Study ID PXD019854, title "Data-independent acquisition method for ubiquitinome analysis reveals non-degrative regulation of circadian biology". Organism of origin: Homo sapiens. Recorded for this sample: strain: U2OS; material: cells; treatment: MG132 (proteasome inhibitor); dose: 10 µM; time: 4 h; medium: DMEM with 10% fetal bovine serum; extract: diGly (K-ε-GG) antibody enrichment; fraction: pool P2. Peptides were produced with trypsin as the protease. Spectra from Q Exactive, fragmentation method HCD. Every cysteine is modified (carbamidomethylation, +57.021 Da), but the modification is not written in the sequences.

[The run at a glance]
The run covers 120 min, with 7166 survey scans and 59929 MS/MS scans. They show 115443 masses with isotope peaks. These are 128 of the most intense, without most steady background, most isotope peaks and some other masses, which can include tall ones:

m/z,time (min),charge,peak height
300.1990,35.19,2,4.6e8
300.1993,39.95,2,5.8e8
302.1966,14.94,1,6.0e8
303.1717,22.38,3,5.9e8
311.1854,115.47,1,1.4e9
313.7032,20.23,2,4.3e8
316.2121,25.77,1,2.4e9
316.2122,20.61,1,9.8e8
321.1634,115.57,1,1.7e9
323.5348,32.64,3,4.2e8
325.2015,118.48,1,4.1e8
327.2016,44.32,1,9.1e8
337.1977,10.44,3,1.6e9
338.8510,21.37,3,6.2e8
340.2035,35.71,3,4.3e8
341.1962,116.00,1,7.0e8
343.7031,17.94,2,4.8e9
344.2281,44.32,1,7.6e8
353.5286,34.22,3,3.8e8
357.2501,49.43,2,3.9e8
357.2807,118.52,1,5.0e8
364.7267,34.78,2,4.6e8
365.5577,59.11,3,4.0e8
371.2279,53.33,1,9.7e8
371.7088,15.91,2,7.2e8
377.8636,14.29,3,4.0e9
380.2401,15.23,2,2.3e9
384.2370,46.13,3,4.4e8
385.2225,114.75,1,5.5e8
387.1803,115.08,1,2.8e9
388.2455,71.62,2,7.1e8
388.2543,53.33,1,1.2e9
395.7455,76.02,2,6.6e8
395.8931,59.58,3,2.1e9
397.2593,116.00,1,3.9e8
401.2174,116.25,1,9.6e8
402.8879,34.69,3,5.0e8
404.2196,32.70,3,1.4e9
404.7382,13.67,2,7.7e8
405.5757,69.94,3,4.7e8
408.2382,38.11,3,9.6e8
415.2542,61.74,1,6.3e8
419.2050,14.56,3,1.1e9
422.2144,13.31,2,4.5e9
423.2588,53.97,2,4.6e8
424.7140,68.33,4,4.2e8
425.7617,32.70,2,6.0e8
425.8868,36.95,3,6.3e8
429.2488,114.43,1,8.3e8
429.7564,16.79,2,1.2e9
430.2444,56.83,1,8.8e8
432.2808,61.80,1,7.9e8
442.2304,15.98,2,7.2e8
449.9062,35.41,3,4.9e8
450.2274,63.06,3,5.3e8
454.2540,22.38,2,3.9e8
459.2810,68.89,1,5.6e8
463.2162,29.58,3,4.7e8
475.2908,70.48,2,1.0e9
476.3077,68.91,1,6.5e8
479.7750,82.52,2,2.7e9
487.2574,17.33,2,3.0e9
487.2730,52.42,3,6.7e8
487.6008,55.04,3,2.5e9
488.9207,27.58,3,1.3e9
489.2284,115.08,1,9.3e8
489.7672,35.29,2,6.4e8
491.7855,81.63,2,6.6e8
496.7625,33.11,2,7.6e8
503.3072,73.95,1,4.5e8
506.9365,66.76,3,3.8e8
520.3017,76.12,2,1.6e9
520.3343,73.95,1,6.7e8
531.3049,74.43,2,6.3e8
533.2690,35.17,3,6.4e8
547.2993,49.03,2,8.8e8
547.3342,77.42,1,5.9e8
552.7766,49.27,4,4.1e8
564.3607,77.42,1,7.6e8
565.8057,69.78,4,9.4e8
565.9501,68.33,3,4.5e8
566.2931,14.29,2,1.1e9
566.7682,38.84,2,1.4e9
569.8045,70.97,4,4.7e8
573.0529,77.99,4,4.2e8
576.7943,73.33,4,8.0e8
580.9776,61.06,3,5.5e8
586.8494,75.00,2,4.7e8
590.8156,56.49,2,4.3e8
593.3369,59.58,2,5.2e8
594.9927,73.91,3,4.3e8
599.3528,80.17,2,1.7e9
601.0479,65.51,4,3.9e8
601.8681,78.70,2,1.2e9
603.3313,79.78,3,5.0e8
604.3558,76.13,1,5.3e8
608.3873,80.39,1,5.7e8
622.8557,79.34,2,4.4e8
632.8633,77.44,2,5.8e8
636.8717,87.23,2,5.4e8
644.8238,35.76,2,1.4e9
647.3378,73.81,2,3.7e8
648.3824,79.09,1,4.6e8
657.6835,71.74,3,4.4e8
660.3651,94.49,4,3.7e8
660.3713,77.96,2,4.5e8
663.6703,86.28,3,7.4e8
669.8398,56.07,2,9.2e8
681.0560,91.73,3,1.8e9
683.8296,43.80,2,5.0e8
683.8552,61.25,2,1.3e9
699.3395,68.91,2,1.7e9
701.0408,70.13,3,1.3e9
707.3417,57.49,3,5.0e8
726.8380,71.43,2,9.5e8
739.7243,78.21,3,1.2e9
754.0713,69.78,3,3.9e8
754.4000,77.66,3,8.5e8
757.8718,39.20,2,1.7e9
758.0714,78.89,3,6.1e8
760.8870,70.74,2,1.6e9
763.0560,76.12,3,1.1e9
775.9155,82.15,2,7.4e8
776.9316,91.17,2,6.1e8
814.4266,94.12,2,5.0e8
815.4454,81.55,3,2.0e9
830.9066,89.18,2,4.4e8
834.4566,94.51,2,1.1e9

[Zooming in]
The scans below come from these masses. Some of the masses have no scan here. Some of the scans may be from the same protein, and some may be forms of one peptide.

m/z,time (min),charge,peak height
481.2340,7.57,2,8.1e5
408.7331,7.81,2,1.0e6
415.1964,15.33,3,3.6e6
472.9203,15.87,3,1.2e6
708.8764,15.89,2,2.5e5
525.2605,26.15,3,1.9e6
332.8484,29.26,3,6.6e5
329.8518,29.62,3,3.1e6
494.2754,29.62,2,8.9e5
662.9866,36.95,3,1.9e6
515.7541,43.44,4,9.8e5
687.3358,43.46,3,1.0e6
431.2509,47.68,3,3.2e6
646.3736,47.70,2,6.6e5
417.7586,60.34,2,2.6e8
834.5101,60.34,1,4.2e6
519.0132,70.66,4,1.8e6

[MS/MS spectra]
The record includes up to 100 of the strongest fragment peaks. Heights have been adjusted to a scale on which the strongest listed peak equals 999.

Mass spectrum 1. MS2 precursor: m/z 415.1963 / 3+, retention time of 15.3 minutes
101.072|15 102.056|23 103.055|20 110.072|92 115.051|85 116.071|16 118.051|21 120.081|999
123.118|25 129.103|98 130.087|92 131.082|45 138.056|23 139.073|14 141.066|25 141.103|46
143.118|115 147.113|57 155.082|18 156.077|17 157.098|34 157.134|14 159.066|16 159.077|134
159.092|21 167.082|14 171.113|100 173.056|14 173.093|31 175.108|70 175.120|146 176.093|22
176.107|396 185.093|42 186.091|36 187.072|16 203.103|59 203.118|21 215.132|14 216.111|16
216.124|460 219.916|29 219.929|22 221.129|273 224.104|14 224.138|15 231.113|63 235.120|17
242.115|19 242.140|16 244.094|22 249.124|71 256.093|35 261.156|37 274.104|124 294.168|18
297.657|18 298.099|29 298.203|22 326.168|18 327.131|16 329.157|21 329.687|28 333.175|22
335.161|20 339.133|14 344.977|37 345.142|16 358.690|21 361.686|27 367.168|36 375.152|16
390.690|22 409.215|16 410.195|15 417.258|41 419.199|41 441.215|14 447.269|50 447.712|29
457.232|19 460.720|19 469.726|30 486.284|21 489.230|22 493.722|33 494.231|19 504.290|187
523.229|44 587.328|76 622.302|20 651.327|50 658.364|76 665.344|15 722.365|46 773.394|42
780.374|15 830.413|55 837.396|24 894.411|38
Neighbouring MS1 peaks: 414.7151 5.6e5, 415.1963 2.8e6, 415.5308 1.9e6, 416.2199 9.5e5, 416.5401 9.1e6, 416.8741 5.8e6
Labelled peaks:
mz,ion
175.120,y1 +R
417.258,y2 +K[GG]
504.290,y3 +S
651.327,y4 +M[Oxidation]
326.168,y4^2
722.365,y5 +A
361.686,y5^2
837.396,y6 +D
419.199,y6^2
894.411,y7 +G
447.712,y7^2
249.124,b2 +FT
486.284,y3-18
587.328,y4-64
294.168,y4-64^2
658.364,y5-64
329.687,y5-64^2
773.394,y6-64
410.195,y6-18^2
830.413,y7-64
489.230,y8-18^2
231.113,b2-18
221.129,a2
244.094,int(GDA)
256.093,int(TGD-18)
274.104,int(TGD)
345.142,int(TGDA)
375.152,int(TTGD)
120.081,Imm-F
Ranking:
#1 FTTGDAM[Oxidation]SK[GG]R (99%)
From: Coactosin-like protein (COTL1, Q14019)

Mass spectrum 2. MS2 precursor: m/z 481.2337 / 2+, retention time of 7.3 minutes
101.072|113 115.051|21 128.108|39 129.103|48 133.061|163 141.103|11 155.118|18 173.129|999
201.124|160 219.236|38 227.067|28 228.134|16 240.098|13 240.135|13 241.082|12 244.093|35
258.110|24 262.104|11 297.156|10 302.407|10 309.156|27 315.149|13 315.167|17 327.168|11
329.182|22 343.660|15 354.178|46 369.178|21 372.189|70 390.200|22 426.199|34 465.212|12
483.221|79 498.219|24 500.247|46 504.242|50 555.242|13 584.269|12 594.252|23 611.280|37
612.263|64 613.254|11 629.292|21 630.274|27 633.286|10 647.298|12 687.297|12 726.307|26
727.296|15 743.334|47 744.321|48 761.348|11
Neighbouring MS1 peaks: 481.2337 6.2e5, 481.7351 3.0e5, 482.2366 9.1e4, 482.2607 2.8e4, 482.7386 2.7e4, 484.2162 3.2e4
Labelled peaks:
mz,ion
133.061,y1 +N
262.104,y2 +E
504.242,y3 +K[GG]
633.286,y4 +E
761.348,y5 +Q
201.124,b2 +TV
329.182,b3 +Q
115.051,y1-18
244.093,y2-18
743.334,y5-18
744.321,y5-17
173.129,a2
228.134,int(VQ)
240.098,int(QE-18)
258.110,int(QE)
354.178,int(EK[GG]-18)
372.189,int(EK[GG])
500.247,int(QEK[GG])
629.292,int(QEK[GG]E)
101.072,Imm-Q
Ranking:
#1 TVQEK[GG]EN (99%)
From: Large ribosomal subunit protein uL2 (RPL8, P62917)

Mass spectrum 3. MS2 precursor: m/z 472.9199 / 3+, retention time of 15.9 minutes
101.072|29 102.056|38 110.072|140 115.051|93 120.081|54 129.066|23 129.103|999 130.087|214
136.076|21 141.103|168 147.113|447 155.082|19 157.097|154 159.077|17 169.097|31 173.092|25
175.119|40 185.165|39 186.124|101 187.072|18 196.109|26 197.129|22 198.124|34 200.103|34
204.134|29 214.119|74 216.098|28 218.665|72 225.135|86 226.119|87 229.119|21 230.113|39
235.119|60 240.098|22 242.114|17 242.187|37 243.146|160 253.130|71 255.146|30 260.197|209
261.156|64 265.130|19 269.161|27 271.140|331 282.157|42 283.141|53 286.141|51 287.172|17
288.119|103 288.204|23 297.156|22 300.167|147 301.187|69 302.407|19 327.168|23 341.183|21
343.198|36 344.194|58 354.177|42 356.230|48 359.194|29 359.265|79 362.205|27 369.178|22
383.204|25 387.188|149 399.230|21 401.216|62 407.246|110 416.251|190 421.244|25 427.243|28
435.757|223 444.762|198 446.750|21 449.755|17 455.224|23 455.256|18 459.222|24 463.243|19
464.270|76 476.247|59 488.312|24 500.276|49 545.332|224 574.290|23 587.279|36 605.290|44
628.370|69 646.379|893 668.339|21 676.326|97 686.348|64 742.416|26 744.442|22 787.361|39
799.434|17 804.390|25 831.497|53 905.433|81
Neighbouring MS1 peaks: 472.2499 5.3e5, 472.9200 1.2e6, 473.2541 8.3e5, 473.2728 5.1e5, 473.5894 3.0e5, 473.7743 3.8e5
Labelled peaks:
mz,ion
147.113,y1 +K
261.156,y2 +N
362.205,y3 +T
476.247,y4 +N
605.290,y5 +E
676.326,y6 +A
804.390,y7 +Q
905.433,y8 +T
574.290,y9^2 +K[GG]
157.097,b2 +GV
130.087,y1-17
243.146,y2-18
344.194,y3-18
173.092,y3-17^2
459.222,y4-17
230.113,y4-17^2
587.279,y5-18
787.361,y7-17
129.103,a2
242.187,a3
101.072,Imm-Q
102.056,Imm-E
Ranking:
#1 GVLK[GG]TQAENTNK (99%)
From: B-cell receptor-associated protein 29 (BCAP29, Q9UHQ4)

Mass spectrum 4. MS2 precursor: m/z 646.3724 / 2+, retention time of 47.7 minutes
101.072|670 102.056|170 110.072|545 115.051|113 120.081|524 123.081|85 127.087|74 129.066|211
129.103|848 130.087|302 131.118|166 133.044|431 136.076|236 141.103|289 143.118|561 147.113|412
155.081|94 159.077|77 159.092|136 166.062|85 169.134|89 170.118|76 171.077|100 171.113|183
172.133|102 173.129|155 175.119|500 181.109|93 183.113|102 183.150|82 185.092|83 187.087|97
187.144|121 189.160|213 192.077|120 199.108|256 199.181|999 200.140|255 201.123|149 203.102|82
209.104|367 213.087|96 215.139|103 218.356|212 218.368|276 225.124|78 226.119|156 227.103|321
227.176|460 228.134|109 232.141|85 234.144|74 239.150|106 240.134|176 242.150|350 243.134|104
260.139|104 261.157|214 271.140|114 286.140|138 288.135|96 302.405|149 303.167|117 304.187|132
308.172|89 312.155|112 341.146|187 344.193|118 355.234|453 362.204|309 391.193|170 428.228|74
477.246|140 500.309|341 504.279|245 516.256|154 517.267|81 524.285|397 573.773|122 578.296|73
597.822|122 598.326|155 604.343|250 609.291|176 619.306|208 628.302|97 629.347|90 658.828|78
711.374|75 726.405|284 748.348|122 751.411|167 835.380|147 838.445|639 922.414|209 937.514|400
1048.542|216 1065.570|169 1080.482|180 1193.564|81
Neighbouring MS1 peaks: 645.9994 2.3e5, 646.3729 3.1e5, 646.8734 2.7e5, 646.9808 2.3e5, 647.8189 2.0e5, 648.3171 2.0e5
Labelled peaks:
mz,ion
147.113,y1 +K
261.157,y2 +N
362.204,y3 +T
604.343,y4 +K[GG]
751.411,y5 +F
838.445,y6 +S
937.514,y7 +V
1065.570,y8 +Q
227.176,b2 +IL
355.234,b3 +Q
129.103,y1-18
130.087,y1-17
344.193,y3-18
1048.542,y8-17
524.285,y8-18^2
199.181,a2
477.246,int(SFK[GG])
578.296,int(SFK[GG]T)
101.072,Imm-Q
120.081,Imm-F
Ranking:
#1 ILQVSFK[GG]TNK (99%)
From: ELAV-like protein 1 (ELAVL1, Q15717)

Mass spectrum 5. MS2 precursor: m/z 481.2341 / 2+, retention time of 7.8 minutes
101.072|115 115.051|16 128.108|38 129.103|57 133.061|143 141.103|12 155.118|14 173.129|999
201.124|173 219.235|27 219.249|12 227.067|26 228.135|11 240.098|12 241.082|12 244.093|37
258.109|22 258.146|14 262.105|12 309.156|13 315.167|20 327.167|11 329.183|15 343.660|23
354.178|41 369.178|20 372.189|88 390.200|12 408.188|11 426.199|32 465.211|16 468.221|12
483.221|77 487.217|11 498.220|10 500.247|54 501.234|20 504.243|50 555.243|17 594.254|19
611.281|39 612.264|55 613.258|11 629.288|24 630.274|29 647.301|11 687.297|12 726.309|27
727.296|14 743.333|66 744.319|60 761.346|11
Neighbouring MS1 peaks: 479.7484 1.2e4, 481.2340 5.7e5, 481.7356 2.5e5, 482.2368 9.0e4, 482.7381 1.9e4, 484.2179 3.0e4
Same precursor as scan 2. The peaks in common include that scan's b2, b3, y1, y2, y3 and y5.
Labelled peaks:
mz,ion
133.061,y1 +N
262.105,y2 +E
504.243,y3 +K[GG]
761.346,y5 +QE
201.124,b2 +TV
329.183,b3 +Q
115.051,y1-18
244.093,y2-18
487.217,y3-17
743.333,y5-18
744.319,y5-17
173.129,a2
228.135,int(VQ)
240.098,int(QE-18)
258.109,int(QE)
354.178,int(EK[GG]-18)
372.189,int(EK[GG])
483.221,int(EK[GG]E-18)
500.247,int(QEK[GG])
501.234,int(EK[GG]E)
629.288,int(QEK[GG]E)
101.072,Imm-Q
Ranking:
#1 TVQEK[GG]EN (99%)
From: Large ribosomal subunit protein uL2 (RPL8, P62917)

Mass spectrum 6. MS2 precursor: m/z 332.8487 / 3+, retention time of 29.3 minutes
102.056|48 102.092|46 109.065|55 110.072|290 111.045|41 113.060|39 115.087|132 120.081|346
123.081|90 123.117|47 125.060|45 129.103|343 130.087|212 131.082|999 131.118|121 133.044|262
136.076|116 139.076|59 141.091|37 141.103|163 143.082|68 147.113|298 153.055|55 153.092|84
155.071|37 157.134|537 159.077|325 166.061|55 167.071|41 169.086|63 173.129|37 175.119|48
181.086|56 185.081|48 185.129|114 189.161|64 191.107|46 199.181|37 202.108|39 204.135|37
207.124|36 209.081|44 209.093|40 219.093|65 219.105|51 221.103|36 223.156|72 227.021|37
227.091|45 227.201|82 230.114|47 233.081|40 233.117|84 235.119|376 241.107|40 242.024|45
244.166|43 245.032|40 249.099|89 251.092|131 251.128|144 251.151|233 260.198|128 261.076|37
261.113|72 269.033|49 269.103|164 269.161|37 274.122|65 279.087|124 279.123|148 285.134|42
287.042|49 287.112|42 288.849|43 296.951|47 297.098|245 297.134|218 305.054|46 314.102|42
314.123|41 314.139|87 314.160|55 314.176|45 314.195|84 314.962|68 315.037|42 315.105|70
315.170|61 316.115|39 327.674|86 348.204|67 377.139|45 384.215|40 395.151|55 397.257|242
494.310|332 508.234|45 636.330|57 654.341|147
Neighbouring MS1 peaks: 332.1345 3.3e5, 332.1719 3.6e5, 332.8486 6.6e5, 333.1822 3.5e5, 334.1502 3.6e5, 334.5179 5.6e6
Labelled peaks:
mz,ion
147.113,y1 +K
260.198,y2 +L
397.257,y3 +H
494.310,y4 +P
654.341,y5 +C
327.674,y5^2
384.215,y6^2 +L
159.077,b2 +SA
230.114,b3 +A
129.103,y1-18
130.087,y1-17
131.082,a2
348.204,int(PHL)
395.151,int(CPH)
508.234,int(LCPH)
110.072,Imm-H
133.044,Imm-C(cam)
Ranking:
#1 SAALCPHLK (99%)
From: Zinc finger FYVE domain-containing protein 16 (ZFYVE16, Q7Z3T8)

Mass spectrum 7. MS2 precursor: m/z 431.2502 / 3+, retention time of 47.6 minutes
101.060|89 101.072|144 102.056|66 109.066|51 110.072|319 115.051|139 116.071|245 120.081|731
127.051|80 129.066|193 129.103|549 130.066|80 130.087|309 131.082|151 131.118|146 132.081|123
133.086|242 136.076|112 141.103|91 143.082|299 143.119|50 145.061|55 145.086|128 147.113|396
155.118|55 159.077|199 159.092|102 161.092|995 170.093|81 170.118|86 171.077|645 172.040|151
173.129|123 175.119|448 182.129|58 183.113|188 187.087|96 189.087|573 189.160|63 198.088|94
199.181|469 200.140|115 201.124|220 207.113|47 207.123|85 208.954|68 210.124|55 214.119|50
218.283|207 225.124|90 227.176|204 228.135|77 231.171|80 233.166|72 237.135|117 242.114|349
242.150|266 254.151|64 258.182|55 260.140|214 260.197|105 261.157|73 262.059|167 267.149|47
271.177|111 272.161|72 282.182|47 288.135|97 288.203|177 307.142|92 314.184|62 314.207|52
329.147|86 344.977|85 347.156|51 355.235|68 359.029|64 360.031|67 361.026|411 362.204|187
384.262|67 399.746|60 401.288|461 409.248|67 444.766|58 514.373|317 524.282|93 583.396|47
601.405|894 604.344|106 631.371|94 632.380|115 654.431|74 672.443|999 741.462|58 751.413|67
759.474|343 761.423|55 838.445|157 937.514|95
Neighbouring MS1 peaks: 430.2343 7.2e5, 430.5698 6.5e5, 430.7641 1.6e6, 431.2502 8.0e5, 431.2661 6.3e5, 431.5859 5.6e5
Same neutral mass as scan 4, in a different charge state and at about the same time. The peaks in common include scan 4's b3, y1, y2, y3, y4, y5, y6 and y7.
Labelled peaks:
mz,ion
147.113,y1 +K
261.157,y2 +N
131.082,y2^2
362.204,y3 +T
604.344,y4 +K[GG]
751.413,y5 +F
838.445,y6 +S
937.514,y7 +V
227.176,b2 +IL
355.235,b3 +Q
129.103,y1-18
130.087,y1-17
524.282,y8-18^2
199.181,a2
101.072,Imm-Q
120.081,Imm-F
Ranking:
#1 ILQVSFK[GG]TNK (99%)
From: ELAV-like protein 1 (ELAVL1, Q15717)
Another precursor seems to contribute: TSASIILR, charge 2, m/z 430.76; its peaks: y1 175.119, b2 189.087, y2 288.203, b4 347.156, y3 401.288, y4 514.373, y5 601.405, y6 672.443, y7 759.474

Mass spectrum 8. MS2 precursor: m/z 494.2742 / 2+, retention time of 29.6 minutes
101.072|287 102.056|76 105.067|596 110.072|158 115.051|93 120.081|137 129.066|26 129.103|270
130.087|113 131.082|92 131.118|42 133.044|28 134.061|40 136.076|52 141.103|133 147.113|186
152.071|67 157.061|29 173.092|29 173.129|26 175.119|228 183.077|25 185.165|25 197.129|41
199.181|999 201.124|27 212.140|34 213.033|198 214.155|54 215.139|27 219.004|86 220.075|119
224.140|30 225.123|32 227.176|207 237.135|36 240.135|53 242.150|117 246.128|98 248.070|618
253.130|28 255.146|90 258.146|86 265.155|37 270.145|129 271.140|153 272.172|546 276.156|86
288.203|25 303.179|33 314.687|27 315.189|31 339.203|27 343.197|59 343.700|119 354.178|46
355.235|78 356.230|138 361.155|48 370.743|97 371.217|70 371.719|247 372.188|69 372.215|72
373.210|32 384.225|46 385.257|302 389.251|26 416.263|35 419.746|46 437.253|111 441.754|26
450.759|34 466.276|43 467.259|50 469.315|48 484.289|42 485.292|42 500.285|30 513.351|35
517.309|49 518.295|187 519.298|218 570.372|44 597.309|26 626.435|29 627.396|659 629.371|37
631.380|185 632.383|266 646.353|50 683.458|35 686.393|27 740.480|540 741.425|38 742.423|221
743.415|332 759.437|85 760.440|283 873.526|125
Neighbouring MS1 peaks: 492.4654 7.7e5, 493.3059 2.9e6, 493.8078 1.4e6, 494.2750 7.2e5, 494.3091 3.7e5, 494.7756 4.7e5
Labelled peaks:
mz,ion
175.119,y1 +R
272.172,y2 +P
385.257,y3 +I
627.396,y4 +K[GG]
740.480,y5 +I
370.743,y5^2
450.759,y6^2 +C
248.070,b2 +SC
361.155,b3 +I
255.146,y2-17
220.075,a2
469.315,int(IK[GG]I)
133.044,Imm-C(cam)
Ranking:
#1 SCIK[GG]IPR (99%)
From: Zinc finger FYVE domain-containing protein 16 (ZFYVE16, Q7Z3T8)

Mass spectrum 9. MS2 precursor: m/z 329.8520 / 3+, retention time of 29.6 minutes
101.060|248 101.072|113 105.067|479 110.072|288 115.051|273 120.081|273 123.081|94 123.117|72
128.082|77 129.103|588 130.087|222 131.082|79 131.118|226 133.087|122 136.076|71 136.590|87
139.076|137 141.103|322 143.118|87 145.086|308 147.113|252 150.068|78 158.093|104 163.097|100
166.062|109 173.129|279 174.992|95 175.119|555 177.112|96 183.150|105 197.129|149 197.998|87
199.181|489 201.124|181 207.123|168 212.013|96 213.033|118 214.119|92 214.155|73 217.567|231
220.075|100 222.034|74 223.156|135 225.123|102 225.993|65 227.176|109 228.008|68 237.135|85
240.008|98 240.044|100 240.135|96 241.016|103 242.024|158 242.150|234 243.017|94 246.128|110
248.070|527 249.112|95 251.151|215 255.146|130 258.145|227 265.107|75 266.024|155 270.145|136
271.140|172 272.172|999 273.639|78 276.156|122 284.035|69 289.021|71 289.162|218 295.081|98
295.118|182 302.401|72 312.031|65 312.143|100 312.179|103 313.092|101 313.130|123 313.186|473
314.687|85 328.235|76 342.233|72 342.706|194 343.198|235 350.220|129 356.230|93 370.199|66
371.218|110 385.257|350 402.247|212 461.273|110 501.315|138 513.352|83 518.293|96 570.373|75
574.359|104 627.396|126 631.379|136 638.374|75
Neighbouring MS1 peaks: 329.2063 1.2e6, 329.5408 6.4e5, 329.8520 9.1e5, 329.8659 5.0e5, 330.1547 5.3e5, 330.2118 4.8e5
The same neutral mass as scan 8, in a different charge state and at about the same time. Shared peaks include scan 8's b2, y1, y2, y3 and y4.
Labelled peaks:
mz,ion
175.119,y1 +R
272.172,y2 +P
136.590,y2^2
385.257,y3 +I
627.396,y4 +K[GG]
248.070,b2 +SC
158.093,y1-17
255.146,y2-17
220.075,a2
Ranking:
#1 SCIK[GG]IPR (98%)
From: Zinc finger FYVE domain-containing protein 16 (ZFYVE16, Q7Z3T8)

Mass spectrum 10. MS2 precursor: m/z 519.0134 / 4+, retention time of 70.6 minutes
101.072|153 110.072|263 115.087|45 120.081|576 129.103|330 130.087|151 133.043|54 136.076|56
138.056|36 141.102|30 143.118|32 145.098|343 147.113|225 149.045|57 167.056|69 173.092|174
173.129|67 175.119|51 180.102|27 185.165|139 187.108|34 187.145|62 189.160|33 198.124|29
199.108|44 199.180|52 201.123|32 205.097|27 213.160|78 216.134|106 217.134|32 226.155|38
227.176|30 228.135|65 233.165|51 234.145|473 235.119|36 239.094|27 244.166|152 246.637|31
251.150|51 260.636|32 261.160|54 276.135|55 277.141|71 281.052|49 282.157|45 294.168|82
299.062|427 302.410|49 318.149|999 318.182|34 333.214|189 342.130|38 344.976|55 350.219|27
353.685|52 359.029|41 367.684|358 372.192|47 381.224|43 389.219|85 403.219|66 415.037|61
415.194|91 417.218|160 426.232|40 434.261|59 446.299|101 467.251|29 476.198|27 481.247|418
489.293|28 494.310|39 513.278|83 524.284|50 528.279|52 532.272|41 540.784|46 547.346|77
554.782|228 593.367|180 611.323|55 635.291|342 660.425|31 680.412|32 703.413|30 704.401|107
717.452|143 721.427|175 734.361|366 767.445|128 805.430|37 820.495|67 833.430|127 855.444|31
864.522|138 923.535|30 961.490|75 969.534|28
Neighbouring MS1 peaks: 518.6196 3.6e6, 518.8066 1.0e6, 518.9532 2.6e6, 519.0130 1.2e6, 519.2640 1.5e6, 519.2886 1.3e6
Labelled peaks:
mz,ion
147.113,y1 +K
244.166,y2 +P
381.224,y3 +H
494.310,y4 +I
680.412,y6 +SV
767.445,y7 +S
923.535,y9 +GV
415.194,b3 +DGK[GG]
528.279,b4 +L
129.103,y1-18
130.087,y1-17
226.155,y2-18
110.072,Imm-H
120.081,Imm-F
133.043,Imm-C(cam)
Ranking:
#1 DGK[GG]LPFCAM[Oxidation]GVSSVIHPK (99%)
From: Oxygen-dependent coproporphyrinogen-III oxidase, mitochondrial (CPOX, P36551)
Another precursor seems to contribute: HRPEDVVQFLVSK, charge 3, m/z 518.62; its peaks: y2 234.145, b2 294.168, y3 333.214, y4 446.299, y5 593.367, b5 635.291, y6 721.427, b6 734.361, y7 820.495, b7 833.430, b8 961.490

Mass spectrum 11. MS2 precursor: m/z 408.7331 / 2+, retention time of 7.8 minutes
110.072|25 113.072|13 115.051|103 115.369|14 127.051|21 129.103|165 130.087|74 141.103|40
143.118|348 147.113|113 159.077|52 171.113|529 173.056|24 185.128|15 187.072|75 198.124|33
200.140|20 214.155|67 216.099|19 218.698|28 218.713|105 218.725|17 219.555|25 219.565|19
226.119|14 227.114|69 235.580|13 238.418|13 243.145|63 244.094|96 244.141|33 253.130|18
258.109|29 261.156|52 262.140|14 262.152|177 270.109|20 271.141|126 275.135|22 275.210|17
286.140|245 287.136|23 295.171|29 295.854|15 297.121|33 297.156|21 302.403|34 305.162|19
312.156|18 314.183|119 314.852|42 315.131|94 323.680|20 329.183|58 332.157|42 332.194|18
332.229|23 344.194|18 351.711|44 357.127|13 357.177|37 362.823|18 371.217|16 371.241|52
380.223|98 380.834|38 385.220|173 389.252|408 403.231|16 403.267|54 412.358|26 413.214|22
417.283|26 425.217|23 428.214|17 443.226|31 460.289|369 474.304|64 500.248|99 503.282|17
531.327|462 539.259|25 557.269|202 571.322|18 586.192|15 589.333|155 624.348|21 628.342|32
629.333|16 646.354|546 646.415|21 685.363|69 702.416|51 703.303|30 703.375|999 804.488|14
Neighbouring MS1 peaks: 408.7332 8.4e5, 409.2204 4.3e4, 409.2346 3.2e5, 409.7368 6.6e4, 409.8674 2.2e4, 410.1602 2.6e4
Labelled peaks:
mz,ion
147.113,y1 +K
389.252,y2 +K[GG]
460.289,y3 +A
531.327,y4 +A
646.354,y5 +D
323.680,y5^2
703.375,y6 +G
171.113,b2 +LG
286.140,b3 +D
357.177,b4 +A
428.214,b5 +A
129.103,y1-18
130.087,y1-17
371.241,y2-18
628.342,y5-18
629.333,y5-17
685.363,y6-18
143.118,a2
329.183,a4
159.077,int(DA-28)
173.056,int(GD)
187.072,int(DA)
244.094,int(GDA)
258.109,int(DAA)
314.183,int(AK[GG])
315.131,int(GDAA)
385.220,int(AAK[GG])
500.248,int(DAAK[GG])
Ranking:
#1 LGDAAK[GG]K (90%)
#2 LGDAAKK[GG] (5%)
Same sequence; the site is what is uncertain.
From: E3 ubiquitin-protein ligase RNF130 (RNF130, Q86XS8) (or a close relative)

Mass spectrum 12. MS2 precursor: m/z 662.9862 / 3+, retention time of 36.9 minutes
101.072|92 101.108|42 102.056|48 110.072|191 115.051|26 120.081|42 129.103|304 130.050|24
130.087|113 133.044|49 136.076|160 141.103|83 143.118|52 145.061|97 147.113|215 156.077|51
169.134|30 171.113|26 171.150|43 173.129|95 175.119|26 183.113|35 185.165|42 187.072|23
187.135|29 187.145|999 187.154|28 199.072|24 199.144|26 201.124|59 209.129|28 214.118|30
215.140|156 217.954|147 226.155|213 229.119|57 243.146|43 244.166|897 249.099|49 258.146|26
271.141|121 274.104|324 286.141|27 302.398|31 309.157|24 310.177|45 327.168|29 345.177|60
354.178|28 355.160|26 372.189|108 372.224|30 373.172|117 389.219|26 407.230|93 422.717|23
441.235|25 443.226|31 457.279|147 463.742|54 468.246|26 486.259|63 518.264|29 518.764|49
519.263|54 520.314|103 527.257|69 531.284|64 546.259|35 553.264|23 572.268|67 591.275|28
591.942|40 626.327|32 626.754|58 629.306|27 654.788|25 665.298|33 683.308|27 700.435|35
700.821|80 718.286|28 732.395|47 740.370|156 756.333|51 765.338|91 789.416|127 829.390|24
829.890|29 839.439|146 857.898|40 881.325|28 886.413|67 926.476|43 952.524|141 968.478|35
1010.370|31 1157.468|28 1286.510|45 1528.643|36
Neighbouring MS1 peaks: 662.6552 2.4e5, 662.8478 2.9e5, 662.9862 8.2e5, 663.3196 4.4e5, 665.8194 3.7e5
Labelled peaks:
mz,ion
147.113,y1 +K
244.166,y2 +P
407.230,y3 +Y
520.314,y4 +L
732.395,y6 +PD
789.416,y7 +G
926.476,y8 +H
463.742,y8^2
665.298,y11^2 +CDQ
700.821,y12^2 +A
765.338,y13^2 +E
886.413,y14^2 +K[GG]
591.275,y14^3
215.140,b2 +TL
457.279,b3 +K[GG]
129.103,y1-18
130.087,y1-17
226.155,y2-18
389.219,y3-18
518.764,y9-18^2
519.263,y9-17^2
756.333,y13-18^2
187.145,a2
201.124,int(DL-28)
229.119,int(DL)
354.178,int(K[GG]E-18)
372.189,int(K[GG]E)
443.226,int(K[GG]EA)
101.072,Imm-Q
101.108,Imm-K
102.056,Imm-E
110.072,Imm-H
133.044,Imm-C(cam)
136.076,Imm-Y
Ranking:
#1 TLK[GG]EACDQHGPDLYPK picked at isotope +1 (99%)
From: Oxygen-dependent coproporphyrinogen-III oxidase, mitochondrial (CPOX, P36551)

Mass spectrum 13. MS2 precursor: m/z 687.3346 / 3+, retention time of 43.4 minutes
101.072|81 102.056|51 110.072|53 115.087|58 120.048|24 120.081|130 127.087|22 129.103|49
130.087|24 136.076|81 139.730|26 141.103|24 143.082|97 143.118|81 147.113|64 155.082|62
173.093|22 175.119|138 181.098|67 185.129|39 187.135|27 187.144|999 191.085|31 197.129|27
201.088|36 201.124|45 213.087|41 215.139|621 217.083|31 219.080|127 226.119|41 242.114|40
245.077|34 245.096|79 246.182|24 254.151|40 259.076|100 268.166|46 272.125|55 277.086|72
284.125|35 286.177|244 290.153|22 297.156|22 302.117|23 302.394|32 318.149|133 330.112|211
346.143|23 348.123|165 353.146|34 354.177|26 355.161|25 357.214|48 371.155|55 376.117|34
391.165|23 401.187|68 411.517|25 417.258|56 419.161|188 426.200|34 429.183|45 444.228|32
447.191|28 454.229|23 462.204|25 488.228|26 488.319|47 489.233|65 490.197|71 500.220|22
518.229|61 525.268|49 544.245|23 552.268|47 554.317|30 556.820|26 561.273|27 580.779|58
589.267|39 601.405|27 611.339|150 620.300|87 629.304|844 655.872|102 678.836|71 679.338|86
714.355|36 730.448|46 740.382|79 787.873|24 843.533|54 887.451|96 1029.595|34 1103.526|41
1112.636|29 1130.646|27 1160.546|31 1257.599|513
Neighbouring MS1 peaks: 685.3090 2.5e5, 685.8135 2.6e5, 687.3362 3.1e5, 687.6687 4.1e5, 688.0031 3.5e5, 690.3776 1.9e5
Labelled peaks:
mz,ion
175.119,y1 +R
417.258,y2 +K[GG]
554.317,y3 +H
611.339,y4 +G
740.382,y5 +E
887.451,y6 +F
444.228,y6^2
1103.526,y8 +SE
552.268,y8^2
1160.546,y9 +G
580.779,y9^2
1257.599,y10 +P
629.304,y10^2
678.836,y11^2 +V
714.355,y12^2 +A
787.873,y13^2 +M[Oxidation]
215.139,b2 +TL
286.177,b3 +A
357.214,b4 +A
620.300,y10-18^2
197.129,b2-18
268.166,b3-18
187.144,a2
115.087,int(AA-28)
127.087,int(PG-28)
143.082,int(AA)
155.082,int(PG)
173.093,int(AE-28)
185.129,int(LA)
191.085,int(M[Oxidation]A-28)
201.088,int(AE)
217.083,int(SE)
219.080,int(M[Oxidation]A)
242.114,int(PGS)
254.151,int(VPG)
259.076,int(EM[Oxidation]-18)
272.125,int(AAE)
277.086,int(EM[Oxidation])
318.149,int(M[Oxidation]AV)
330.112,int(AEM[Oxidation]-18)
348.123,int(AEM[Oxidation])
371.155,int(PGSE)
419.161,int(AAEM[Oxidation])
447.191,int(EM[Oxidation]AV)
518.229,int(PGSEF)
102.056,Imm-E
110.072,Imm-H
120.081,Imm-F
679.338,y11^2 13C
Ranking:
#1 TLAAEM[Oxidation]AVPGSEFEGHK[GG]R (99%)
From: Microtubule organization protein AKNA (AKNA, Q7Z591)

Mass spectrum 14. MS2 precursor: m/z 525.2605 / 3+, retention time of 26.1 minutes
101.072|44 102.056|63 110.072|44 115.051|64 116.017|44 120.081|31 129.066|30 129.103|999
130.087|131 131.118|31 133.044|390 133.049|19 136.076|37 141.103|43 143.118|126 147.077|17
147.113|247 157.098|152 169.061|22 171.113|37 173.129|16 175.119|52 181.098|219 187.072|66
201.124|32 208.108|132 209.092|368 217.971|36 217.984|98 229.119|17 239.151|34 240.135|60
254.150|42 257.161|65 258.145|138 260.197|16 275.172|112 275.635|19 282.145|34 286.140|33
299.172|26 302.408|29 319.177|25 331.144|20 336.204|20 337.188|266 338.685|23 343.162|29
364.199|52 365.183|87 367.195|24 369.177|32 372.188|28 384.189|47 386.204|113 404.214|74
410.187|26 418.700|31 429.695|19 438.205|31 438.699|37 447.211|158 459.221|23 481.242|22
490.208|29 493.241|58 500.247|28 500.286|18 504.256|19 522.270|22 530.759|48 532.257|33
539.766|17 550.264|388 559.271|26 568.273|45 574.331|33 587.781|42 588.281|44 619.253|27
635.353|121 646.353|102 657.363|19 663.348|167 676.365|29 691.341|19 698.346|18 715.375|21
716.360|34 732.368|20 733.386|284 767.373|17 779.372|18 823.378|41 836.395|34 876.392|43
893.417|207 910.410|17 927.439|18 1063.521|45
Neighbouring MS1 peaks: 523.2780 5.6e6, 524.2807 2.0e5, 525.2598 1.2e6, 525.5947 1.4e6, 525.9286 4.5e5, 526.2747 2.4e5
Labelled peaks:
mz,ion
147.113,y1 +K
275.172,y2 +Q
404.214,y3 +E
646.353,y4 +K[GG]
733.386,y5 +S
367.195,y5^2
893.417,y6 +C
447.211,y6^2
1063.521,y8 +GL
568.273,b6
129.103,y1-18
130.087,y1-17
257.161,y2-18
258.145,y2-17
386.204,y3-18
715.375,y5-18
716.360,y5-17
876.392,y6-17
438.205,y6-18^2
438.699,y6-17^2
587.781,y9-18^2
208.108,b2-18
209.092,b2-17
364.199,b4-18
365.183,b4-17
493.241,b5-18
550.264,b6-18
663.348,b7-18
823.378,b8-18
910.410,b9-18
101.072,a1
143.118,int(GL-28)
157.098,int(GV)
169.061,int(EG-18)
171.113,int(GL)
187.072,int(EG)
201.124,int(VE-28)
229.119,int(VE)
254.150,int(PGV)
286.140,int(GVE)
331.144,int(GLC)
343.162,int(GVEG)
372.188,int(K[GG]E)
459.221,int(SK[GG]E)
490.208,int(CSK[GG])
500.247,int(K[GG]EQ)
619.253,int(CSK[GG]E)
102.056,Imm-E
133.044,Imm-C(cam)
588.281,y9-18^2 13C
Ranking:
#1 QPGVEGLCSK[GG]EQK (99%)
From: Zinc finger FYVE domain-containing protein 16 (ZFYVE16, Q7Z3T8)

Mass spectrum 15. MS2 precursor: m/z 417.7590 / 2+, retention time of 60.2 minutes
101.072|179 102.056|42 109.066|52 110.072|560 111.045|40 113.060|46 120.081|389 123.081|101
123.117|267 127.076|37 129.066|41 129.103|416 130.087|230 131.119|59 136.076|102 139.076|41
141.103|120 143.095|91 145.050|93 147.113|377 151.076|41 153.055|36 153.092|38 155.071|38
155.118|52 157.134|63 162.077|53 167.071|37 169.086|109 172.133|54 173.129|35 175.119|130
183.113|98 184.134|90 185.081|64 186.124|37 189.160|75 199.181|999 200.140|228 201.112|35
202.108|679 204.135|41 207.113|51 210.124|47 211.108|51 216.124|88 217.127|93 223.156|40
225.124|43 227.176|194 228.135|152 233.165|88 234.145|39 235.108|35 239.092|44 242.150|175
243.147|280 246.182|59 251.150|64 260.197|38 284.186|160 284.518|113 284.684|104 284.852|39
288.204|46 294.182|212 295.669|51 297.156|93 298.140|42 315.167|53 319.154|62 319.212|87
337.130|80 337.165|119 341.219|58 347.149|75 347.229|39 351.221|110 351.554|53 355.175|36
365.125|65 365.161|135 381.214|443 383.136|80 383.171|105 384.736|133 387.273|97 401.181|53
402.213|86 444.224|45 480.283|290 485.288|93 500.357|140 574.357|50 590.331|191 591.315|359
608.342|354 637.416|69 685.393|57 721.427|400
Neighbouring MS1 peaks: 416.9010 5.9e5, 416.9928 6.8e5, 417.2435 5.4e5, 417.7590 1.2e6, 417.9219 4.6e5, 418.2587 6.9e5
Compared with scan 7, the neutral mass is about 457.23 Da lighter. The peaks in common include scan 7's b2 and y1. Moved by the same mass: scan 7's y5 to 294.182 (y2 here), y6 to 381.214 (y3 here), y7 to 480.283 (y4 here).
Labelled peaks:
mz,ion
147.113,y1 +K
294.182,y2 +F
381.214,y3 +S
480.283,y4 +V
608.342,y5 +Q
721.427,y6 +L
227.176,b2 +IL
129.103,y1-18
130.087,y1-17
590.331,y5-18
591.315,y5-17
295.669,y5-18^2
199.181,a2
297.156,int(QVS-18)
315.167,int(QVS)
341.219,int(LQV)
101.072,Imm-Q
120.081,Imm-F
Ranking:
#1 ILQVSFK (99%)
From: ELAV-like protein 1 (ELAVL1, Q15717)

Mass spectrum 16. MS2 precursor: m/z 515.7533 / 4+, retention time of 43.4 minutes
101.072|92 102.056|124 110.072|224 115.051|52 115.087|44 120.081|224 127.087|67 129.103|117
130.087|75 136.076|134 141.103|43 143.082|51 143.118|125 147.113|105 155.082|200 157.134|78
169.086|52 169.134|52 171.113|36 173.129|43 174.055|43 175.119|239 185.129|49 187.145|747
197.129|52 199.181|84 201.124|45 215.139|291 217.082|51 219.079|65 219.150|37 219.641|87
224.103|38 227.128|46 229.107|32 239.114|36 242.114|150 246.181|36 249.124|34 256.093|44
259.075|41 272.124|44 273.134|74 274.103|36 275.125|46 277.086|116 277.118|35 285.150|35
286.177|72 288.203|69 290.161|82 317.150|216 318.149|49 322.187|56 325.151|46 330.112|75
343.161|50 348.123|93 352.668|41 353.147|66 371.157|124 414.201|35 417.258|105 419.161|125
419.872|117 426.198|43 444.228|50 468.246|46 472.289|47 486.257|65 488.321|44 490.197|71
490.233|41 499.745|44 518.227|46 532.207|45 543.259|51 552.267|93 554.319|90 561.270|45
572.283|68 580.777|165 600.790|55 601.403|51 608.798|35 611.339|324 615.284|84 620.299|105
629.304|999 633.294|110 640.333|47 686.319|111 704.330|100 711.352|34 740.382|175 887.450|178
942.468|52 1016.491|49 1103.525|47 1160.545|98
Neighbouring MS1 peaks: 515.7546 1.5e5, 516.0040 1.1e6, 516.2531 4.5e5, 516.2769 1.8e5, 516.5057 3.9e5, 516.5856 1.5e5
Same neutral mass as scan 13, at another charge and at about the same time. Shared peaks include scan 13's y5, y6, y6^2, y8, y8^2, y9, y9^2 and y10^2.
Labelled peaks:
mz,ion
175.119,y1 +R
417.258,y2 +K[GG]
554.319,y3 +H
611.339,y4 +G
740.382,y5 +E
887.450,y6 +F
444.228,y6^2
1016.491,y7 +E
1103.525,y8 +S
552.267,y8^2
1160.545,y9 +G
580.777,y9^2
629.304,y10^2 +P
419.872,y10^3
215.139,b2 +TL
286.177,b3 +A
486.257,b5 +AE
633.294,b6 +M[Oxidation]
704.330,b7 +A
499.745,y7-18^2
543.259,y8-18^2
620.299,y10-18^2
197.129,b2-18
468.246,b5-18
615.284,b6-18
640.333,b7-64
686.319,b7-18
187.145,a2
115.087,int(AA-28)
127.087,int(PG-28)
143.082,int(AA)
143.118,int(AV-28)
155.082,int(PG)
157.134,int(LA-28)
171.113,int(AV)
185.129,int(LA)
217.082,int(SE)
219.079,int(M[Oxidation]A)
224.103,int(PGS-18)
242.114,int(PGS)
249.124,int(EF-28)
256.093,int(GSE-18)
259.075,int(EM[Oxidation]-18)
272.124,int(AAE)
274.103,int(GSE)
277.086,int(EM[Oxidation])
277.118,int(EF)
318.149,int(M[Oxidation]AV)
330.112,int(AEM[Oxidation]-18)
348.123,int(AEM[Oxidation])
371.157,int(PGSE)
419.161,int(AAEM[Oxidation])
518.227,int(PGSEF)
102.056,Imm-E
110.072,Imm-H
120.081,Imm-F
Ranking:
#1 TLAAEM[Oxidation]AVPGSEFEGHK[GG]R (99%)
From: Microtubule organization protein AKNA (AKNA, Q7Z591)

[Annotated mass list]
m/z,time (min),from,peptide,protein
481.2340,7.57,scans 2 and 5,TVQEK[GG]EN,RPL8
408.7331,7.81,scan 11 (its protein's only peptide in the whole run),LGDAAK[GG]K (site uncertain),RNF130 (or a close relative) (rests on one peptide)
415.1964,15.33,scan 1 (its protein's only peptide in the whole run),FTTGDAM[Oxidation]SK[GG]R,COTL1 (rests on one peptide)
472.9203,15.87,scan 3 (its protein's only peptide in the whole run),GVLK[GG]TQAENTNK,BCAP29 (rests on one peptide)
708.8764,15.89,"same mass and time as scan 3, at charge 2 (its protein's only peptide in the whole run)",GVLK[GG]TQAENTNK,BCAP29 (rests on one peptide)
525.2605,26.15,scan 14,QPGVEGLCSK[GG]EQK,ZFYVE16
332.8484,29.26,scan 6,SAALCPHLK,ZFYVE16
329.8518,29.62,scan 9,SCIK[GG]IPR,ZFYVE16
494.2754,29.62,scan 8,SCIK[GG]IPR,ZFYVE16
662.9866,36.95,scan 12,TLK[GG]EACDQHGPDLYPK picked at isotope +1,CPOX
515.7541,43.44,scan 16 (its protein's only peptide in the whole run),TLAAEM[Oxidation]AVPGSEFEGHK[GG]R,AKNA (rests on one peptide)
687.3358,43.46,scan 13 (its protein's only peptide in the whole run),TLAAEM[Oxidation]AVPGSEFEGHK[GG]R,AKNA (rests on one peptide)
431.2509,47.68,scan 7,ILQVSFK[GG]TNK,ELAVL1
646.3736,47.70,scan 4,ILQVSFK[GG]TNK,ELAVL1
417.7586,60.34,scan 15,ILQVSFK,ELAVL1
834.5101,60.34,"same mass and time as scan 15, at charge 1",ILQVSFK,ELAVL1
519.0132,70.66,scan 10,DGK[GG]LPFCAM[Oxidation]GVSSVIHPK,CPOX

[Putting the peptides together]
- Scans 4, 7 and 15: 2 peptides of ELAV-like protein 1 (ELAVL1, Q15717). These scans cover residues 314-323 of its 326 residues.
- Scans 6, 8, 9 and 14: 3 peptides of Zinc finger FYVE domain-containing protein 16 (ZFYVE16, Q7Z3T8). These scans cover residues 856-868, 1254-1260 and 1459-1467 of its 1539 residues.
- Scans 10 and 12: 2 peptides of Oxygen-dependent coproporphyrinogen-III oxidase, mitochondrial (CPOX, P36551). These scans cover residues 233-250 and 299-314 of its 454 residues.